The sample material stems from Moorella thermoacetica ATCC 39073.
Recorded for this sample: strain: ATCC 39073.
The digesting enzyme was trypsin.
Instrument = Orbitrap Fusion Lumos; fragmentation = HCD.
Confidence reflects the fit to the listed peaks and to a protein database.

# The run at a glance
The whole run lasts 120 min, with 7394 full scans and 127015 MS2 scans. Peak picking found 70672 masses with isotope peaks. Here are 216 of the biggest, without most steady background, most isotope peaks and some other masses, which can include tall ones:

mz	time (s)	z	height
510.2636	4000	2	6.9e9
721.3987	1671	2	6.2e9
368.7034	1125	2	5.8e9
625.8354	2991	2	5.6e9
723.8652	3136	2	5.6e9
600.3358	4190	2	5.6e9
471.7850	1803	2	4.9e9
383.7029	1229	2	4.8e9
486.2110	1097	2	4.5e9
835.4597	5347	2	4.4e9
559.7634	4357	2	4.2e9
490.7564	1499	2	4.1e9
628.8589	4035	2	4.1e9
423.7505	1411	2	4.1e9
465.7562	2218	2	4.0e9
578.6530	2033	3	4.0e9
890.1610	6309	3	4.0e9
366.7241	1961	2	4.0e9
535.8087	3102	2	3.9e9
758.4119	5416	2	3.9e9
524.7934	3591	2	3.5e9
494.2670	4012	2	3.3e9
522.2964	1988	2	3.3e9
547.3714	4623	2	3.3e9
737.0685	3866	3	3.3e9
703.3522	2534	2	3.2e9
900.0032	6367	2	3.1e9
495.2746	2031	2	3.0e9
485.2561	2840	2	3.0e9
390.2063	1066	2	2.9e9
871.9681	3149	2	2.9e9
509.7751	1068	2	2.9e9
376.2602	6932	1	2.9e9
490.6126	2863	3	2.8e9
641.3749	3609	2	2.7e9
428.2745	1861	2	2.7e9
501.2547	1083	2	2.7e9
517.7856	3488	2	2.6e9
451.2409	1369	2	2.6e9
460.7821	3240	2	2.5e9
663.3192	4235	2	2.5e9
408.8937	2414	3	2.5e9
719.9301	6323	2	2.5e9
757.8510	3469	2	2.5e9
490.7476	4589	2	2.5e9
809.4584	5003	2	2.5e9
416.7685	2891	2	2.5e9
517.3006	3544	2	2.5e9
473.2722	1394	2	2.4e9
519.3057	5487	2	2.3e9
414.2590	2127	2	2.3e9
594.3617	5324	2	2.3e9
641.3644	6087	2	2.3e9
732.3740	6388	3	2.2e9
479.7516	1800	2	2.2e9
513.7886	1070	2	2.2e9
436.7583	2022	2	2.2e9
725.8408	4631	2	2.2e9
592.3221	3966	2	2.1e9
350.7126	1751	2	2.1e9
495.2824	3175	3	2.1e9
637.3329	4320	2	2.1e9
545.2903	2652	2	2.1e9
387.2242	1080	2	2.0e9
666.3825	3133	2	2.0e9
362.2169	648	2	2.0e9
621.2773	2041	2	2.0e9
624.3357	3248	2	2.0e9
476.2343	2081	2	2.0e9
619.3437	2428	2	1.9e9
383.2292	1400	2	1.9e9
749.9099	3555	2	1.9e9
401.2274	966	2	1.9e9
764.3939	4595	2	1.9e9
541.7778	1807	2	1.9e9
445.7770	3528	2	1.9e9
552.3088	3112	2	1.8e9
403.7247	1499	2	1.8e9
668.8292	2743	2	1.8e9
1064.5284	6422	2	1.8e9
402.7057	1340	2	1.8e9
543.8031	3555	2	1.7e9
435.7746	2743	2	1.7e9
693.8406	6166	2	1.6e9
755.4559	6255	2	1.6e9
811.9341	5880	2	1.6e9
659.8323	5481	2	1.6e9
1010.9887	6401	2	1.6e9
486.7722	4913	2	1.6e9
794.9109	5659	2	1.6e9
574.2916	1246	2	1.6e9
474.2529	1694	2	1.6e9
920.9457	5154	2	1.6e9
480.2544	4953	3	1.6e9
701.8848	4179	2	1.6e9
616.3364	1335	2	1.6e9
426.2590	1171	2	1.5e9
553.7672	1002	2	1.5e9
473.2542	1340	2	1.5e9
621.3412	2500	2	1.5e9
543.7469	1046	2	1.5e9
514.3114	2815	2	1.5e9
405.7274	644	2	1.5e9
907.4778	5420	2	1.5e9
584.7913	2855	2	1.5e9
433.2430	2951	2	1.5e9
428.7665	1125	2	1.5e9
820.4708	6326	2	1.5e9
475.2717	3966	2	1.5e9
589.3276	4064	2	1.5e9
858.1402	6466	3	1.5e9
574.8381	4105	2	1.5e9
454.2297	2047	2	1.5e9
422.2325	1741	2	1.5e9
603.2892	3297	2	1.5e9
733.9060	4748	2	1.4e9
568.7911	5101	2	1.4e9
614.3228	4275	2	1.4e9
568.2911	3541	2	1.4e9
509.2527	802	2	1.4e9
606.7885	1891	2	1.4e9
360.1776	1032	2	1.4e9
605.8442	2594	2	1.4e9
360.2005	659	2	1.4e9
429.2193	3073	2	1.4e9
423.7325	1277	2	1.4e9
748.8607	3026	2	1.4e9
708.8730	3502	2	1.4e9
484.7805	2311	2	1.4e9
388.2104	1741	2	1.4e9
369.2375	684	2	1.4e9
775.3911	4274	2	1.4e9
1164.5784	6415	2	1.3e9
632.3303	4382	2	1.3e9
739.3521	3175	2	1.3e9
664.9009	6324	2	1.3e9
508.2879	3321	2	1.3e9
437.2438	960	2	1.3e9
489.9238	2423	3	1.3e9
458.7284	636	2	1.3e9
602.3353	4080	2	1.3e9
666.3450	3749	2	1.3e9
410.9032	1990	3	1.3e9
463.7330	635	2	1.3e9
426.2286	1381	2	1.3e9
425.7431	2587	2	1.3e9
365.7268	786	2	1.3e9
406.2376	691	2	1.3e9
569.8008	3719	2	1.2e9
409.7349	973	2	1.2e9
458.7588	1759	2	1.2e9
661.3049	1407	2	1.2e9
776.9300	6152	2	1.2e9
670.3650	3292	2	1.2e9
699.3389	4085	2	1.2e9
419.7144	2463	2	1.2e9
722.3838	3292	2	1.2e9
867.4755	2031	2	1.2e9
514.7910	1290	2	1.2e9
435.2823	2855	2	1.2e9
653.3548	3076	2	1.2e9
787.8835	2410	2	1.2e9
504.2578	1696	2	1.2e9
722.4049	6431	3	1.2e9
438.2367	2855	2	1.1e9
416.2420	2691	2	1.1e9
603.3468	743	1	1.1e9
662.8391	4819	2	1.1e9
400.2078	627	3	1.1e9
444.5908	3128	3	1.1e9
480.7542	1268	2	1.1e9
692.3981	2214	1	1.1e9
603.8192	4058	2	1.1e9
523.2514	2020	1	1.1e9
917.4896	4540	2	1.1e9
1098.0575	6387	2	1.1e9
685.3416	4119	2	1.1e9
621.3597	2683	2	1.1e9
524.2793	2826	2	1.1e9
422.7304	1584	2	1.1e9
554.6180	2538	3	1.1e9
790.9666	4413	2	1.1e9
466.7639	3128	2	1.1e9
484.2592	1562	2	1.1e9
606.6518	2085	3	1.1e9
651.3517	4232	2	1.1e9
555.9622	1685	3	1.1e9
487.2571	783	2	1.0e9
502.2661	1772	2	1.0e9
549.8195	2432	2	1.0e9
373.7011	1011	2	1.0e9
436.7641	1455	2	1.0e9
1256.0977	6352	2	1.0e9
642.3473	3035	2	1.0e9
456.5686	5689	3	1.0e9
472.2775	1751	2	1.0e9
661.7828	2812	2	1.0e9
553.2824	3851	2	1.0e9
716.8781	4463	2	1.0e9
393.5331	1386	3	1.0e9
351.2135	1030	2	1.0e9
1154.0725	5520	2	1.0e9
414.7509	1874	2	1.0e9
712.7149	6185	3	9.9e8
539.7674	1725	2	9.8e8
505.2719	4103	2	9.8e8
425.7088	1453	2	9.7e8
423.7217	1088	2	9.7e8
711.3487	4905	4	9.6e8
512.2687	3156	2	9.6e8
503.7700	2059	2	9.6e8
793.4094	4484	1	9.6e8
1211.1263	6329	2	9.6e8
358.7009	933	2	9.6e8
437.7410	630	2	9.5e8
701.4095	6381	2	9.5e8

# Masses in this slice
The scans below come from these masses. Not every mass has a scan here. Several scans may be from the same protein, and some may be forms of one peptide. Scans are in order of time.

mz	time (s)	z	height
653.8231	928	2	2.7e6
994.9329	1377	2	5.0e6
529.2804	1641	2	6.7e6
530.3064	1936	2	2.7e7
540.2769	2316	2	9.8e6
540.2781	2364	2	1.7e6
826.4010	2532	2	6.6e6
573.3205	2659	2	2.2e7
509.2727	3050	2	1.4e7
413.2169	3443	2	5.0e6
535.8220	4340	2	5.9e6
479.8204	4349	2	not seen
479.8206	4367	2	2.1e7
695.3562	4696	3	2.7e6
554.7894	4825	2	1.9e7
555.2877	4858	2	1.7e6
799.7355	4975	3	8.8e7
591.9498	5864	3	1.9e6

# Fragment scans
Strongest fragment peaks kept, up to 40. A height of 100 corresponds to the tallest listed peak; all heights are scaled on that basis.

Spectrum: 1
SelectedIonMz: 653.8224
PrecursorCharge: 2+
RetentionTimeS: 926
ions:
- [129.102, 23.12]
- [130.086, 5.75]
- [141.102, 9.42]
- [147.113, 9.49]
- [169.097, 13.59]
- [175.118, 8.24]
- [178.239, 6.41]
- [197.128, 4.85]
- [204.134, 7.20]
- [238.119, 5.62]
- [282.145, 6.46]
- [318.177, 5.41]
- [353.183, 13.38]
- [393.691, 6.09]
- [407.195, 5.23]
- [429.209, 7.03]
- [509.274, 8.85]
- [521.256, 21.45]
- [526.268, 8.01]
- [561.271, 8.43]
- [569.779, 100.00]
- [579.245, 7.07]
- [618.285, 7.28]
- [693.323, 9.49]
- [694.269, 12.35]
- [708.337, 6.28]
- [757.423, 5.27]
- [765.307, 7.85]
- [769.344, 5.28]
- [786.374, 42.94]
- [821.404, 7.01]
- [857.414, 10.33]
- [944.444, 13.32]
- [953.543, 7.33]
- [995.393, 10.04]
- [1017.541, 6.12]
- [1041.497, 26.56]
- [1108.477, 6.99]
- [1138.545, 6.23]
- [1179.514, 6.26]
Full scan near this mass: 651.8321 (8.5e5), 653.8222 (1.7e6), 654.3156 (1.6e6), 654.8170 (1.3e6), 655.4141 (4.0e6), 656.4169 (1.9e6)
Likeliest peptide: PAPPSAPAGDQNGK
Conf.: secure
Source protein: Division initiation protein (Moth_2250, Q2RGA2)
Marked peaks: {"129.102": "y1-H2O", "130.086": "y1-NH3", "141.102": "a2", "147.113": "y1", "169.097": "b2", "204.134": "y2", "282.145": "int. PPS", "318.177": "y3", "353.183": "int. APPS", "393.691": "y8++", "429.209": "y9++", "521.256": "y11++", "569.779": "y12++", "618.285": "y6", "769.344": "y8-NH3", "786.374": "y8", "857.414": "y9", "944.444": "y10", "1041.497": "y11", "1138.545": "y12"}

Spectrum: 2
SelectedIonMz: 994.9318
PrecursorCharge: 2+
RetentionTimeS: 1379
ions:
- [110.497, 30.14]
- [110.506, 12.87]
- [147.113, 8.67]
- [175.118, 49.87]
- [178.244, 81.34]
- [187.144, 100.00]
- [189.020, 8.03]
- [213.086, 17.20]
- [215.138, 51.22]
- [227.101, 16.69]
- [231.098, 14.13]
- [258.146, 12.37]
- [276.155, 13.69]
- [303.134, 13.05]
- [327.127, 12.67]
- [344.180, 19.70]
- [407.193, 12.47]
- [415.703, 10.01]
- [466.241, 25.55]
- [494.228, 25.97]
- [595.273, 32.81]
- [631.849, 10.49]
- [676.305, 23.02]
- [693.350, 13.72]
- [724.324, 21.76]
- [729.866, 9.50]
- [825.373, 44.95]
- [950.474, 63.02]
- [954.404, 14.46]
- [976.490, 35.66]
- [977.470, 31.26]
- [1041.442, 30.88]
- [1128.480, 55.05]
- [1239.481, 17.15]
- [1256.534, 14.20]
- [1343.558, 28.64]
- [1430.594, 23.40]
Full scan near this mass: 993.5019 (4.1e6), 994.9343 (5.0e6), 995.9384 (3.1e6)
Likeliest peptide: TLETNSSQSSETETSMEK
Conf.: secure
Source protein: Division initiation protein (Moth_2250, Q2RGA2)
Marked peaks: {"147.113": "y1", "187.144": "a2", "213.086": "int. ET-H2O", "215.138": "b2", "231.098": "int. ET", "258.146": "y2-H2O", "276.155": "y2", "344.180": "b3", "407.193": "y3", "494.228": "y4", "595.273": "y5", "724.324": "y6", "825.373": "y7", "954.404": "y8", "1041.442": "y9", "1128.480": "y10", "1239.481": "y11-NH3", "1256.534": "y11", "1343.558": "y12", "1430.594": "y13"}

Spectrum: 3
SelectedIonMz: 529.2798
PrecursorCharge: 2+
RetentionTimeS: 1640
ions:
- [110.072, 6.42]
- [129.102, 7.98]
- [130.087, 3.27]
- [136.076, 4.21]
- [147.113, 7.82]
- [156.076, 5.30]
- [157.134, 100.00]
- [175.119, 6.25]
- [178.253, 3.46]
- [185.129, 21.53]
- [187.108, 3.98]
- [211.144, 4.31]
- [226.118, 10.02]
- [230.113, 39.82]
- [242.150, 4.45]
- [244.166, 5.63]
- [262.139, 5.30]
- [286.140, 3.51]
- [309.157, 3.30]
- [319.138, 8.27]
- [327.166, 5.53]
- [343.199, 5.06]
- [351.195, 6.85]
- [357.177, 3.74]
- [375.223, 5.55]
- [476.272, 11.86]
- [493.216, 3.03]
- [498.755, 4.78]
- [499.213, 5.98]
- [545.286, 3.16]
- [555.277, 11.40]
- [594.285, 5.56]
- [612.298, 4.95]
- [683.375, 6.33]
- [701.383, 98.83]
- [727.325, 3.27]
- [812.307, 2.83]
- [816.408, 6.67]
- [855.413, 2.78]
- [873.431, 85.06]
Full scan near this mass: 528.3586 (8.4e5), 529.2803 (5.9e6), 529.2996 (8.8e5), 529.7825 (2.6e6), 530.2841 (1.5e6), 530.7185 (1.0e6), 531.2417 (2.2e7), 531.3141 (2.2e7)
Likeliest peptide: AIGDPQTLDK
Conf.: secure
Source protein: Division initiation protein (Moth_2250, Q2RGA2)
Marked peaks: {"129.102": "y1-H2O", "130.087": "y1-NH3", "147.113": "y1", "157.134": "a2", "185.129": "b2", "226.118": "int. PQ", "230.113": "int. QT", "242.150": "b3", "262.139": "y2", "286.140": "int. IGD", "309.157": "int. PQT-H2O", "327.166": "int. PQT", "343.199": "int. QTL", "351.195": "y6++", "357.177": "b4", "375.223": "y3", "476.272": "y4", "555.277": "int. PQTLD", "683.375": "y6-H2O", "701.383": "y6", "816.408": "y7", "855.413": "y8-H2O", "873.431": "y8"}

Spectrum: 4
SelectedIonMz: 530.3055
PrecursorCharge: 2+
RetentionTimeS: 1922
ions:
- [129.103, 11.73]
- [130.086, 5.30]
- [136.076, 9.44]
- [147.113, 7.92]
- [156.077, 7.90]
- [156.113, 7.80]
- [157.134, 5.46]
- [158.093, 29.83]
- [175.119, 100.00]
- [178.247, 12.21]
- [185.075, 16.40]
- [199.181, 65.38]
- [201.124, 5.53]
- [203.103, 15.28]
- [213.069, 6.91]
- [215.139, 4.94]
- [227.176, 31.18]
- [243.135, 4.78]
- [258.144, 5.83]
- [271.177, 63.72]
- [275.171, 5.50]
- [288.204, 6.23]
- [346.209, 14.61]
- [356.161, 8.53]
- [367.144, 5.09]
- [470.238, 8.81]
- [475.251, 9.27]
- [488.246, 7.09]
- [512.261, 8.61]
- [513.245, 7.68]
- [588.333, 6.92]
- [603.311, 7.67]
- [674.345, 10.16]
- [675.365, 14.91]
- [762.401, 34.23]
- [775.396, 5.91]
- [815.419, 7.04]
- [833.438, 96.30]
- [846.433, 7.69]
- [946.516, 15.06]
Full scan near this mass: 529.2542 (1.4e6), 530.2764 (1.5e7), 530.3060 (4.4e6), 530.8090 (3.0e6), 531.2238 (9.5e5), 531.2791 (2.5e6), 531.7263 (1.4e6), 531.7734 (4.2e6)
Likeliest peptide: LLASSLEAQK
Conf.: secure
Source protein: Division initiation protein (Moth_2250, Q2RGA2)
Marked peaks: {"129.103": "y1-H2O", "130.086": "y1-NH3", "147.113": "y1", "199.181": "a2", "201.124": "int. SL", "215.139": "int. LE-CO", "227.176": "b2", "243.135": "int. LE", "258.144": "y2-NH3", "275.171": "y2", "346.209": "y3", "475.251": "y4", "588.333": "y5", "675.365": "y6", "762.401": "y7", "815.419": "y8-H2O", "833.438": "y8", "946.516": "y9"}

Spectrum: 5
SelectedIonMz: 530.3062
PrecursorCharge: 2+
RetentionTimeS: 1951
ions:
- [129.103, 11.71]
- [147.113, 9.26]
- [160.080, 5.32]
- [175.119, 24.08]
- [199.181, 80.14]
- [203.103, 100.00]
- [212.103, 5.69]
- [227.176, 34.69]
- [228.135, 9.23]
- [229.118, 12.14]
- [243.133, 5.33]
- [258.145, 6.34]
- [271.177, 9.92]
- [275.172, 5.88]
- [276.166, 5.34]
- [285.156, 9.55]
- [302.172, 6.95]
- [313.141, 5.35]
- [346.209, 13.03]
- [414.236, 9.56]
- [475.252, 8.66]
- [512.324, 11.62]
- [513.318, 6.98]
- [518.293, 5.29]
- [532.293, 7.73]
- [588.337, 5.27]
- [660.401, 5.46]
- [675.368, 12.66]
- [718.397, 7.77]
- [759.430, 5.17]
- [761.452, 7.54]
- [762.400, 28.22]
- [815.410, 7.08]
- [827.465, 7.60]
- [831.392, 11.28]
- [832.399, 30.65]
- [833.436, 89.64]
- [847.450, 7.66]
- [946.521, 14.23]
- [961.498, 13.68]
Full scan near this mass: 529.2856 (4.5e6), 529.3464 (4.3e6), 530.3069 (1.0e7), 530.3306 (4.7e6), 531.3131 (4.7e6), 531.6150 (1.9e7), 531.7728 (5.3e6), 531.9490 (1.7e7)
The same precursor as scan 4 and at about the same time. Shared peaks include that scan's y2, y3, y4, y5, y6, y7, y8 and y9.
Likeliest peptide: LLASSLEAQK
Conf.: secure
Source protein: Division initiation protein (Moth_2250, Q2RGA2)
Marked peaks: {"129.103": "y1-H2O", "147.113": "y1", "199.181": "a2", "227.176": "b2", "243.133": "int. LE", "258.145": "y2-NH3", "275.172": "y2", "346.209": "y3", "475.252": "y4", "588.337": "y5", "675.368": "y6", "762.400": "y7", "833.436": "y8", "946.521": "y9"}

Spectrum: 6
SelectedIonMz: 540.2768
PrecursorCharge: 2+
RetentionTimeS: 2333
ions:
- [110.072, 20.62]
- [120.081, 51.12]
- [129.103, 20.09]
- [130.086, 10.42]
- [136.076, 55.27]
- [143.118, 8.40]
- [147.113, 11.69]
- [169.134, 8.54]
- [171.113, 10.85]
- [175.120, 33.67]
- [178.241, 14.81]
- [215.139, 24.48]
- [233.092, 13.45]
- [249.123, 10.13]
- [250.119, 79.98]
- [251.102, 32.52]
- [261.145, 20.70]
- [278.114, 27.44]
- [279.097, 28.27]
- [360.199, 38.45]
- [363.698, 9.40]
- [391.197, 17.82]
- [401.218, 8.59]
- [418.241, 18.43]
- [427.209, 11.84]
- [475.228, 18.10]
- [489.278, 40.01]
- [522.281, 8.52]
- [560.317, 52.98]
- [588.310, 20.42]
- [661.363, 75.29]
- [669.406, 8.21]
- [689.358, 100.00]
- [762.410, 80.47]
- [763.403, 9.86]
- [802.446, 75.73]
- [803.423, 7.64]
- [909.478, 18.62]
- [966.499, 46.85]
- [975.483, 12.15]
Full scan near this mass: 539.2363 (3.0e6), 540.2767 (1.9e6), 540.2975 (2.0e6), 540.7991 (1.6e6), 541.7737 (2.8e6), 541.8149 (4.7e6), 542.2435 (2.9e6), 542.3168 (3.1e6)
Likeliest peptide: NYITIDGQR
Conf.: secure
Source protein: Division initiation protein (Moth_2250, Q2RGA2)
Marked peaks: {"136.076": "immonium Y", "175.120": "y1", "215.139": "int. IT", "250.119": "a2", "278.114": "b2", "360.199": "y3", "391.197": "b3", "475.228": "y4", "588.310": "y5", "689.358": "y6", "802.446": "y7"}
Likely interfering peptide: LGFTTAAAATR, charge 2, m/z 540.29; its peaks: b2 171.113, y4 418.241, y5 489.278, y6 560.317, y7 661.363, y8 762.410, y9 909.478, y10 966.499

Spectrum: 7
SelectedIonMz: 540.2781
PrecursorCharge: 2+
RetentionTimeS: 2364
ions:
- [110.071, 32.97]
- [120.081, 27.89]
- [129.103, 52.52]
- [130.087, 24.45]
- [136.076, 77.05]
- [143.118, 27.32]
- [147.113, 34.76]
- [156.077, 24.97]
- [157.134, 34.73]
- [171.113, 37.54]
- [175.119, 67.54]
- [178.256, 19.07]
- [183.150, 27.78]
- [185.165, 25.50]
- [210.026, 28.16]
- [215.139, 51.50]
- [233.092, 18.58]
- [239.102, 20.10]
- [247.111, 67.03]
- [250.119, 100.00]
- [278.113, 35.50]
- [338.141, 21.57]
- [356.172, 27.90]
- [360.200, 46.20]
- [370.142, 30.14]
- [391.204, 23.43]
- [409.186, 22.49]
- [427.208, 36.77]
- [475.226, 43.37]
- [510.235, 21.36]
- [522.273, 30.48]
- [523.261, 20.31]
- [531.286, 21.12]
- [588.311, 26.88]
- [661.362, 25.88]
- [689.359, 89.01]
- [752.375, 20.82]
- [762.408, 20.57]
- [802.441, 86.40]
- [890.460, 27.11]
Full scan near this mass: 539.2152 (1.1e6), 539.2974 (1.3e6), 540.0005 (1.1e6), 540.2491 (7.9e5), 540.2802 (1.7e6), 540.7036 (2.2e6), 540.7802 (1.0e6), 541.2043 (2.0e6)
The same precursor as scan 6. The peaks in common include scan 6's b2, y1, y3, y4, y5, y6 and y7.
Likeliest peptide: NYITIDGQR
Conf.: secure
Source protein: Division initiation protein (Moth_2250, Q2RGA2)
Marked peaks: {"136.076": "immonium Y", "175.119": "y1", "215.139": "int. IT", "250.119": "a2", "278.113": "b2", "360.200": "y3", "475.226": "y4", "588.311": "y5", "689.359": "y6", "802.441": "y7"}

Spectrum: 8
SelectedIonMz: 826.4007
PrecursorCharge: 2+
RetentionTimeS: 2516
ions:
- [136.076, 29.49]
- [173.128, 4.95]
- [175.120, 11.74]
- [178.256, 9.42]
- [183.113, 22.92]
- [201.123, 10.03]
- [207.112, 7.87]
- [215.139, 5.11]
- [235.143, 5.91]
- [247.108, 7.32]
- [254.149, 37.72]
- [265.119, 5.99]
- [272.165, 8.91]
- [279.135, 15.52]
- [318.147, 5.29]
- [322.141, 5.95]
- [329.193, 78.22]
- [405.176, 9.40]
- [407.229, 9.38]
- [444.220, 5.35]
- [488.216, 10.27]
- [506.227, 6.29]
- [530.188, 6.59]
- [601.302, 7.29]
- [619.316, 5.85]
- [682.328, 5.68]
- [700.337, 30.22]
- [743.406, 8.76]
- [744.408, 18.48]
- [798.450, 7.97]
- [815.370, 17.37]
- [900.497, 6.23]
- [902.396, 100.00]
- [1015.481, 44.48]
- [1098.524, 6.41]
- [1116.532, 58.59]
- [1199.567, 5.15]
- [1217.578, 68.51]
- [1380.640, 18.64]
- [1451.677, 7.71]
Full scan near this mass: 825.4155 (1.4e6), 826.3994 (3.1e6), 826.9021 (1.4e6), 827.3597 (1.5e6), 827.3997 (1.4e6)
Likeliest peptide: ISAYTTISDQQDGPR
Conf.: secure
Source protein: Division initiation protein (Moth_2250, Q2RGA2)
Marked peaks: {"136.076": "immonium Y", "173.128": "a2", "175.120": "y1", "183.113": "b2-H2O", "201.123": "b2", "215.139": "int. TI", "247.108": "int. YT-H2O", "254.149": "b3-H2O", "265.119": "int. YT", "322.141": "int. SAY", "329.193": "y3", "444.220": "y4", "682.328": "y6-H2O", "700.337": "y6", "815.370": "y7", "902.396": "y8", "1015.481": "y9", "1098.524": "y10-H2O", "1116.532": "y10", "1199.567": "y11-H2O", "1217.578": "y11", "1380.640": "b13", "1451.677": "y13"}

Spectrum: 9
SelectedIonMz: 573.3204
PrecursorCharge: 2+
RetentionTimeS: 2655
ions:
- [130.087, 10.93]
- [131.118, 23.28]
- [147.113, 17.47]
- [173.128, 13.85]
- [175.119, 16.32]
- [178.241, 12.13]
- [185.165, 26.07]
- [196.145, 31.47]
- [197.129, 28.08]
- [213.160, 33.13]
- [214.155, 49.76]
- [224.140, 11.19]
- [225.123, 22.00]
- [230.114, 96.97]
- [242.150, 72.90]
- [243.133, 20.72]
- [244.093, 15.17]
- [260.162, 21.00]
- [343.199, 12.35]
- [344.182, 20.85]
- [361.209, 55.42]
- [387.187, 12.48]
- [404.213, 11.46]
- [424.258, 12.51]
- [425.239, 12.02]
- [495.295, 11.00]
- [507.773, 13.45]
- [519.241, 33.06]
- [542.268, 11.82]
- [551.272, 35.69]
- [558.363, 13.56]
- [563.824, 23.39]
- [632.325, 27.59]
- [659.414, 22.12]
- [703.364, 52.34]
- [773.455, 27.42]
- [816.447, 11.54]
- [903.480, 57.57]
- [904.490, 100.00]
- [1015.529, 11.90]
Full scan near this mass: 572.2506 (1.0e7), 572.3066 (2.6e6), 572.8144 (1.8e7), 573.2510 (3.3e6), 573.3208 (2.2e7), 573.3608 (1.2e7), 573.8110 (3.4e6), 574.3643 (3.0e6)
Likeliest peptide: LQMNTGLAAVK
Conf.: secure
Source protein: Division initiation protein (Moth_2250, Q2RGA2)
Marked peaks: {"130.087": "y1-NH3", "147.113": "y1", "214.155": "a2", "224.140": "b2-H2O", "225.123": "b2-NH3", "242.150": "b2", "343.199": "int. TGLA", "507.773": "y10-H2O++", "558.363": "y6", "659.414": "y7", "773.455": "y8", "904.490": "y9", "1015.529": "y10-NH3"}
Likely interfering peptide: QISLAIDQEK, charge 2, m/z 572.81; its peaks: y3 404.213, y4 519.241, y5 632.325, y6 703.364, y7 816.447, y8 903.480

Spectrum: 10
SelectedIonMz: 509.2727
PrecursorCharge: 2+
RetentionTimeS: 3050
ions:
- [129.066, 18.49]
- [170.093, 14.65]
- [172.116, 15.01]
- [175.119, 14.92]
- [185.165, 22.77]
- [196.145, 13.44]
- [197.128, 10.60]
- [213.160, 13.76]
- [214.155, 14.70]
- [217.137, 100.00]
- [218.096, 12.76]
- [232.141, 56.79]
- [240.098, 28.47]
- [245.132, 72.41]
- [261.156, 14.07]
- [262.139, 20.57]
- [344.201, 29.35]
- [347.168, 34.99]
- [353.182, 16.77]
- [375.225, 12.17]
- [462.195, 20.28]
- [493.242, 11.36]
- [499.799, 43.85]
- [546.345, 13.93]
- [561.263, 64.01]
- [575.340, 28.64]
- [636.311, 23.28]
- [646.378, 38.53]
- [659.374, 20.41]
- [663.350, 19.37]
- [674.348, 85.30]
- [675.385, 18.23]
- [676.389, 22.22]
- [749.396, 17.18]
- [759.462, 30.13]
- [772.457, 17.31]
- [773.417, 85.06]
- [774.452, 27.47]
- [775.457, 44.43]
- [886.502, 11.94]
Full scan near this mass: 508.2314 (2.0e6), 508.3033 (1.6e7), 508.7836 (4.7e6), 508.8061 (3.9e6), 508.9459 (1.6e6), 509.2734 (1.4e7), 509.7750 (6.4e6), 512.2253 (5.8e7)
Likeliest peptide: NMLGIVENK
Conf.: probable
Source protein: Uncharacterized protein (Moth_0729, Q2RKJ2)
Marked peaks: {"218.096": "a2", "245.132": "y4++", "261.156": "y2", "659.374": "y6", "772.457": "y7"}
Likely interfering peptide: EQLASLIDK, charge 2, m/z 508.79; its peaks: y2 262.139, y3 375.225, y5 575.340, y6 646.378, y7 759.462

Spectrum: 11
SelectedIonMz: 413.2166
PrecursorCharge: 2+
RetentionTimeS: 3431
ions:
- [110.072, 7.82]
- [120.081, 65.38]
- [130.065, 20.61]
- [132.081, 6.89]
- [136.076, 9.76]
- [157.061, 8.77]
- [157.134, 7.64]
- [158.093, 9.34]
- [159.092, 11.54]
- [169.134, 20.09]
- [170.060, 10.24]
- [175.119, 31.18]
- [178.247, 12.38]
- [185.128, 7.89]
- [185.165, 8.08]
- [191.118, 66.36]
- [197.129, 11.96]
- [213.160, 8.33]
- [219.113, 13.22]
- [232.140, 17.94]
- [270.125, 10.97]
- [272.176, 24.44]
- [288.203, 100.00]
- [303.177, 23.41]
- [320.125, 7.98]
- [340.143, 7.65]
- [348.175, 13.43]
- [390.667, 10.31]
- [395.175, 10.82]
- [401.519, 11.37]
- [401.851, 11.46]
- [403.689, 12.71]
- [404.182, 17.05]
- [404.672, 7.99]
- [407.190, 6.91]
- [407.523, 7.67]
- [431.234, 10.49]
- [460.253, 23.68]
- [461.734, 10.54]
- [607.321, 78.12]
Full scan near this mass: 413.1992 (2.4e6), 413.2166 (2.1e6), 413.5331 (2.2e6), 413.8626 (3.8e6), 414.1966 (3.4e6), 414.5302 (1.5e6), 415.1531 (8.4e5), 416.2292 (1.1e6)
Likeliest peptide: AFFGDIR
Conf.: probable
Source protein: Uncharacterized protein (Moth_0729, Q2RKJ2)
Marked peaks: {"120.081": "immonium F", "158.093": "y1-NH3", "175.119": "y1", "191.118": "a2", "219.113": "b2", "288.203": "y2", "320.125": "int. FGD", "348.175": "b3-H2O", "460.253": "y4", "607.321": "y5"}

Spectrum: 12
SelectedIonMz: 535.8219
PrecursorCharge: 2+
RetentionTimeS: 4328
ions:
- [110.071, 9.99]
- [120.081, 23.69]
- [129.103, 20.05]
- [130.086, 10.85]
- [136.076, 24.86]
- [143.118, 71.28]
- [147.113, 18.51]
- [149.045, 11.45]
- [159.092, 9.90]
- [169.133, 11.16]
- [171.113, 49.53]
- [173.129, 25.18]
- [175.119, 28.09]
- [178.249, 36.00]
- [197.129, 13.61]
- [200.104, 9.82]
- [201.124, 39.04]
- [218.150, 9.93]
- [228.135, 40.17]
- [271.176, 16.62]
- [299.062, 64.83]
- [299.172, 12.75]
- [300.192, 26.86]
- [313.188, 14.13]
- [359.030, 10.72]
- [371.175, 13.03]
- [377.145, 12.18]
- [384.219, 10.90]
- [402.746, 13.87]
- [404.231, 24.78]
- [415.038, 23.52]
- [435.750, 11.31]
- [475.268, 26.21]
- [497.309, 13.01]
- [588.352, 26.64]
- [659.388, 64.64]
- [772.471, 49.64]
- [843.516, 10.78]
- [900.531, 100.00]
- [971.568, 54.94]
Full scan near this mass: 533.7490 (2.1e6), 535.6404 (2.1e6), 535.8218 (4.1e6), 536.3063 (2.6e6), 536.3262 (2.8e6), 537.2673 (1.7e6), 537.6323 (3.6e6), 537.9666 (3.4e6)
Likeliest peptide: VAGALALAWAK
Conf.: secure
Source protein: Uncharacterized protein (Moth_0729, Q2RKJ2)
Marked peaks: {"129.103": "y1-H2O", "130.086": "y1-NH3", "143.118": "a2", "147.113": "y1", "159.092": "immonium W", "171.113": "b2", "200.104": "int. AGA", "201.124": "y2-NH3", "218.150": "y2", "228.135": "b3", "271.176": "a4", "299.172": "b4", "313.188": "int. AGAL", "404.231": "y3", "475.268": "y4", "588.352": "y5", "659.388": "y6", "772.471": "y7", "843.516": "y8", "900.531": "y9", "971.568": "y10"}

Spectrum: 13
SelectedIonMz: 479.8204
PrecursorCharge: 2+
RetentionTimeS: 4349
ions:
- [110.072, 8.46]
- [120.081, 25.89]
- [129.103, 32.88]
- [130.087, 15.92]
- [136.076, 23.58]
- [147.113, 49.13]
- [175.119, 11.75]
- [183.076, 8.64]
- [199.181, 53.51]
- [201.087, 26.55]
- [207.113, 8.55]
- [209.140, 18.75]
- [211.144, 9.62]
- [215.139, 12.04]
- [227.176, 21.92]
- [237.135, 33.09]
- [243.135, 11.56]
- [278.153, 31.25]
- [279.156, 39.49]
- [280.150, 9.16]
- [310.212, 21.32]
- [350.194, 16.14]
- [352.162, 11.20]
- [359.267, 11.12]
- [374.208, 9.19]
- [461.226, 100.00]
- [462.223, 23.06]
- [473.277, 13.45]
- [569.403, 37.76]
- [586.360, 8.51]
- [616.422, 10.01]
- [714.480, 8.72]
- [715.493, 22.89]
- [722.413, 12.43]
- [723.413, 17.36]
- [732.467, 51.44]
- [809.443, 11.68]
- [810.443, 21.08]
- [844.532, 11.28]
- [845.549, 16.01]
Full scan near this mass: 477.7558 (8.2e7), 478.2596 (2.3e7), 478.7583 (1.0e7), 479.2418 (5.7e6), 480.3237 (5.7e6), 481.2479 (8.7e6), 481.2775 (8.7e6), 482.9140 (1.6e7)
Likeliest peptide: LLYPIVIK
Conf.: secure
Source protein: Division initiation protein (Moth_2250, Q2RGA2)
Marked peaks: {"129.103": "y1-H2O", "130.087": "y1-NH3", "136.076": "immonium Y", "147.113": "y1", "199.181": "a2", "227.176": "b2", "310.212": "int. PIV", "359.267": "y3", "374.208": "int. LYP", "473.277": "int. YPIV", "569.403": "y5", "732.467": "y6", "845.549": "y7"}

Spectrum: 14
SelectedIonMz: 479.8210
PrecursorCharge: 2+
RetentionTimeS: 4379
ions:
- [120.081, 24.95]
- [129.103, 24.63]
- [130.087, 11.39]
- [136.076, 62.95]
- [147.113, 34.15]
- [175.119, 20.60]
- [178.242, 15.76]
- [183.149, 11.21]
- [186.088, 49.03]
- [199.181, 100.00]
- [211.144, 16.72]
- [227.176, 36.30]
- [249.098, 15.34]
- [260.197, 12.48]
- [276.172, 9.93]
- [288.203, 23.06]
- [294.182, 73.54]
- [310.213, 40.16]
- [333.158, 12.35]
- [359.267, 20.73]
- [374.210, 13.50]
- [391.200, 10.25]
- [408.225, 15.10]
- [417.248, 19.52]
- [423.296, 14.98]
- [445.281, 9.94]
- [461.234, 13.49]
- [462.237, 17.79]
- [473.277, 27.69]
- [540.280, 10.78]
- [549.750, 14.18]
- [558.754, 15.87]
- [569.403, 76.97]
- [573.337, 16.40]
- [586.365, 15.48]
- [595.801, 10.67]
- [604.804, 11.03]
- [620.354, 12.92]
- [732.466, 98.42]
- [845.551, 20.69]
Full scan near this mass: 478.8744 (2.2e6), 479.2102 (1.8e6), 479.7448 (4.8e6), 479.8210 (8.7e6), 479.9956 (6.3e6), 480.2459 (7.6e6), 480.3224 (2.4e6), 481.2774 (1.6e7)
The same precursor as scan 13 and at about the same time. Shared peaks include scan 13's b2, y1, y3, y5, y6 and y7.
Likeliest peptide: LLYPIVIK
Conf.: secure
Source protein: Division initiation protein (Moth_2250, Q2RGA2)
Marked peaks: {"129.103": "y1-H2O", "130.087": "y1-NH3", "136.076": "immonium Y", "147.113": "y1", "183.149": "int. PI-CO", "199.181": "a2", "211.144": "int. PI", "227.176": "b2", "260.197": "y2", "310.213": "int. PIV", "359.267": "y3", "374.210": "int. LYP", "423.296": "int. PIVI", "473.277": "int. YPIV", "569.403": "y5", "732.466": "y6", "845.551": "y7"}

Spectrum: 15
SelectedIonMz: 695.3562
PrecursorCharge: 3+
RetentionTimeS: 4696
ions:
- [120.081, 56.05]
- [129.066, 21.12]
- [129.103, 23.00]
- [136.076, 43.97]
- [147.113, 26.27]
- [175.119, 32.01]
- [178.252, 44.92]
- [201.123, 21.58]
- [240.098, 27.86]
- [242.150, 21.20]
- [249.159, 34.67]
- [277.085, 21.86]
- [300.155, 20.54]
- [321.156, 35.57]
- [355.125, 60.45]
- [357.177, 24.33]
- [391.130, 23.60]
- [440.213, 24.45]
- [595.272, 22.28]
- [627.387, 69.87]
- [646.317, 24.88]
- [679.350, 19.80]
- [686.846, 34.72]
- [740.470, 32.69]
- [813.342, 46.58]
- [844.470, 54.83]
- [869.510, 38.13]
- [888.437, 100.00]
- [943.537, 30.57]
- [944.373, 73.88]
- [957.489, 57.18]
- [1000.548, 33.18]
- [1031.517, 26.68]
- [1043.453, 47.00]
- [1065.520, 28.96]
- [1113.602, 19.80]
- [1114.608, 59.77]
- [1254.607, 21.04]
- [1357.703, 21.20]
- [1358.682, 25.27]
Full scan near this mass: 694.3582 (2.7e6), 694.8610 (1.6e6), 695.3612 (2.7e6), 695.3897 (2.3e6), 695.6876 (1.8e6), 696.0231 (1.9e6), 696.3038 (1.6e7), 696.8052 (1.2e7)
Likeliest peptide: EQDLQLPATSLPSWHYAK
Conf.: uncertain
Source protein: Division initiation protein (Moth_2250, Q2RGA2), if the peptide is right
Marked peaks: {"129.103": "y1-H2O", "136.076": "immonium Y", "147.113": "y1", "201.123": "y2-NH3", "240.098": "b2-H2O", "355.125": "b3-H2O", "357.177": "int. QDL", "679.350": "y12++", "888.437": "y7", "1065.520": "b10-H2O", "1357.703": "y12"}

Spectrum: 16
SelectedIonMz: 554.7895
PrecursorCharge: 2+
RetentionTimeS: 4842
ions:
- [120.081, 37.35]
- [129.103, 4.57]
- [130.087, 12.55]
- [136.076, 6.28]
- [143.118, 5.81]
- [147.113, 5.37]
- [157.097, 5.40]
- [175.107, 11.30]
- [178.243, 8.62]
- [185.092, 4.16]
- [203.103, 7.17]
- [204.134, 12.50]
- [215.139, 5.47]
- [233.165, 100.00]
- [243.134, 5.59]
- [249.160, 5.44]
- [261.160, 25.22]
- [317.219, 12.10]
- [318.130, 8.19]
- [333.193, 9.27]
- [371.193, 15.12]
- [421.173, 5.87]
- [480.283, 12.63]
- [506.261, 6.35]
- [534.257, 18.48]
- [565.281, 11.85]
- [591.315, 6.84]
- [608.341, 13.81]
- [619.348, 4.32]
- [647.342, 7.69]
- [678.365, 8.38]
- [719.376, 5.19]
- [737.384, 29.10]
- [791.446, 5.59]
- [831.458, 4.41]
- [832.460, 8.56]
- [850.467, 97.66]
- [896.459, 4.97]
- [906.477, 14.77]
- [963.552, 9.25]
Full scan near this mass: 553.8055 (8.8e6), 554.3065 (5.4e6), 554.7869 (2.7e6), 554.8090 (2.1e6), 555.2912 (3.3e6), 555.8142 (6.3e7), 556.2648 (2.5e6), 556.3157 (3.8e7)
Likeliest peptide: TTDLITMWK
Conf.: secure
Source protein: Division initiation protein (Moth_2250, Q2RGA2)
Marked peaks: {"129.103": "y1-H2O", "130.087": "y1-NH3", "147.113": "y1", "175.107": "a2", "185.092": "b2-H2O", "203.103": "b2", "318.130": "b3", "333.193": "y2", "565.281": "y4", "678.365": "y5", "791.446": "y6", "906.477": "y7"}

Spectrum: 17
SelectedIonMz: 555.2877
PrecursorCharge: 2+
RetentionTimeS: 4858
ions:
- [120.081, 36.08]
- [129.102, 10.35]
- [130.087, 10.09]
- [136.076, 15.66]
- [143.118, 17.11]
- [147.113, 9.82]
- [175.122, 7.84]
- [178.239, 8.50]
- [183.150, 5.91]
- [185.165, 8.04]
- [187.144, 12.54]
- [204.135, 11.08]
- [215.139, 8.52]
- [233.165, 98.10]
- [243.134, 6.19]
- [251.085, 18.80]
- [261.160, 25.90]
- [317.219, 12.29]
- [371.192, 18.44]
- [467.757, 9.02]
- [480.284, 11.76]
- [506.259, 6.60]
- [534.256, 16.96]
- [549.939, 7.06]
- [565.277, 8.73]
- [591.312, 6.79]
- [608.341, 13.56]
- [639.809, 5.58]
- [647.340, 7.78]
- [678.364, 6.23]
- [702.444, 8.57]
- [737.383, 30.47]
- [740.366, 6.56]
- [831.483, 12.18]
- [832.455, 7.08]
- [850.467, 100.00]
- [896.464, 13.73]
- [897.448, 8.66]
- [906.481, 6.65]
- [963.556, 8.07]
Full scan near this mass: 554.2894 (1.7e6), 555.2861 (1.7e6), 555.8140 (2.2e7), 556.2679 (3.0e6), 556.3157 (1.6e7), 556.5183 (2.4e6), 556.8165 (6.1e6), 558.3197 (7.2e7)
Likeliest peptide: TTDLITMWK as its M+1 isotope
Conf.: favoured
Source protein: Division initiation protein (Moth_2250, Q2RGA2), if the peptide is right
Marked peaks: {"129.102": "y1-H2O", "130.087": "y1-NH3", "147.113": "y1", "565.277": "y4", "678.364": "y5", "906.481": "y7"}

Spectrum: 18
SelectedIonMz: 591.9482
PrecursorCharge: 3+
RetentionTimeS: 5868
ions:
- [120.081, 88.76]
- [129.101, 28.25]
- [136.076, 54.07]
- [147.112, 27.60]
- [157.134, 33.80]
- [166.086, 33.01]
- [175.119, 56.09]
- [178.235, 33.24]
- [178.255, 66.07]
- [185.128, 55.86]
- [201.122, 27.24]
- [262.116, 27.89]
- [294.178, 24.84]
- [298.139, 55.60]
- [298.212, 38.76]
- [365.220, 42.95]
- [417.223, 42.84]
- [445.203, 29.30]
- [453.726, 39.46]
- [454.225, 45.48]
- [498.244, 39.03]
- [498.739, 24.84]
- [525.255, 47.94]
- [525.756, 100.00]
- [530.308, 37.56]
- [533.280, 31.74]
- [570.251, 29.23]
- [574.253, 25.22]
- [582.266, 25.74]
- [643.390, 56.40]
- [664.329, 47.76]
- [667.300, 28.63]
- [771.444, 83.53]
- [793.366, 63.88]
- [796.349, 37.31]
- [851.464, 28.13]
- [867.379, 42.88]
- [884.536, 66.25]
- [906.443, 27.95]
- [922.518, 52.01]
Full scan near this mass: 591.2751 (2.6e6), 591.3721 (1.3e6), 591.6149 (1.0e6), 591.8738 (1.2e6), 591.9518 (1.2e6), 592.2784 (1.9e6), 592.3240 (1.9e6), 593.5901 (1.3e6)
Likeliest peptide: HADTIEEALEMTWAR as its M+1 isotope
Conf.: secure
Source protein: Uncharacterized protein (Moth_0729, Q2RKJ2)
Marked peaks: {"175.119": "y1", "453.726": "y7++", "454.225": "y7++ iso1", "533.280": "y4", "664.329": "y5", "667.300": "b6", "793.366": "y6", "796.349": "b7", "867.379": "b8", "906.443": "y7"}

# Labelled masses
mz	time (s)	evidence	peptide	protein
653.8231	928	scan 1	PAPPSAPAGDQNGK	Division initiation protein (Q2RGA2)
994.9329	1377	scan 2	TLETNSSQSSETETSMEK	Division initiation protein (Q2RGA2)
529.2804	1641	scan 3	AIGDPQTLDK	Division initiation protein (Q2RGA2)
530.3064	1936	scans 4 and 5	LLASSLEAQK	Division initiation protein (Q2RGA2)
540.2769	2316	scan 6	NYITIDGQR	Division initiation protein (Q2RGA2)
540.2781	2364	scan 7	NYITIDGQR	Division initiation protein (Q2RGA2)
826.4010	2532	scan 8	ISAYTTISDQQDGPR	Division initiation protein (Q2RGA2)
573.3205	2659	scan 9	LQMNTGLAAVK	Division initiation protein (Q2RGA2)
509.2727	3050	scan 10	NMLGIVENK	Uncharacterized protein (Q2RKJ2)
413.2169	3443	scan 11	AFFGDIR	Uncharacterized protein (Q2RKJ2)
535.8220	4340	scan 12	VAGALALAWAK	Uncharacterized protein (Q2RKJ2)
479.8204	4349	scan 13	LLYPIVIK	Division initiation protein (Q2RGA2)
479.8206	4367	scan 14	LLYPIVIK	Division initiation protein (Q2RGA2)
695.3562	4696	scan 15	EQDLQLPATSLPSWHYAK (uncertain)	Division initiation protein (Q2RGA2), if the peptide is right
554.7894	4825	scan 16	TTDLITMWK	Division initiation protein (Q2RGA2)
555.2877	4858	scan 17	TTDLITMWK as its M+1 isotope (uncertain)	Division initiation protein (Q2RGA2), if the peptide is right
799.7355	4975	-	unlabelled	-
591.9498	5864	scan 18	HADTIEEALEMTWAR as its M+1 isotope	Uncharacterized protein (Q2RKJ2)

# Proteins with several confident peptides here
- Scans 1, 2, 3, 4, 5, 6, 7, 8, 9, 13, 14 and 16: 9 peptides of Division initiation protein (Moth_2250, Q2RGA2). These scans cover residues 32-50, 72-89, 94-104, 145-186 and 229-242 of its 242 residues. Scans 15 and 17 may belong here too.
- Scans 10, 11, 12 and 18: 4 peptides of Uncharacterized protein (Moth_0729, Q2RKJ2). These scans cover residues 209-217, 248-254, 351-361 and 387-401 of its 427 residues.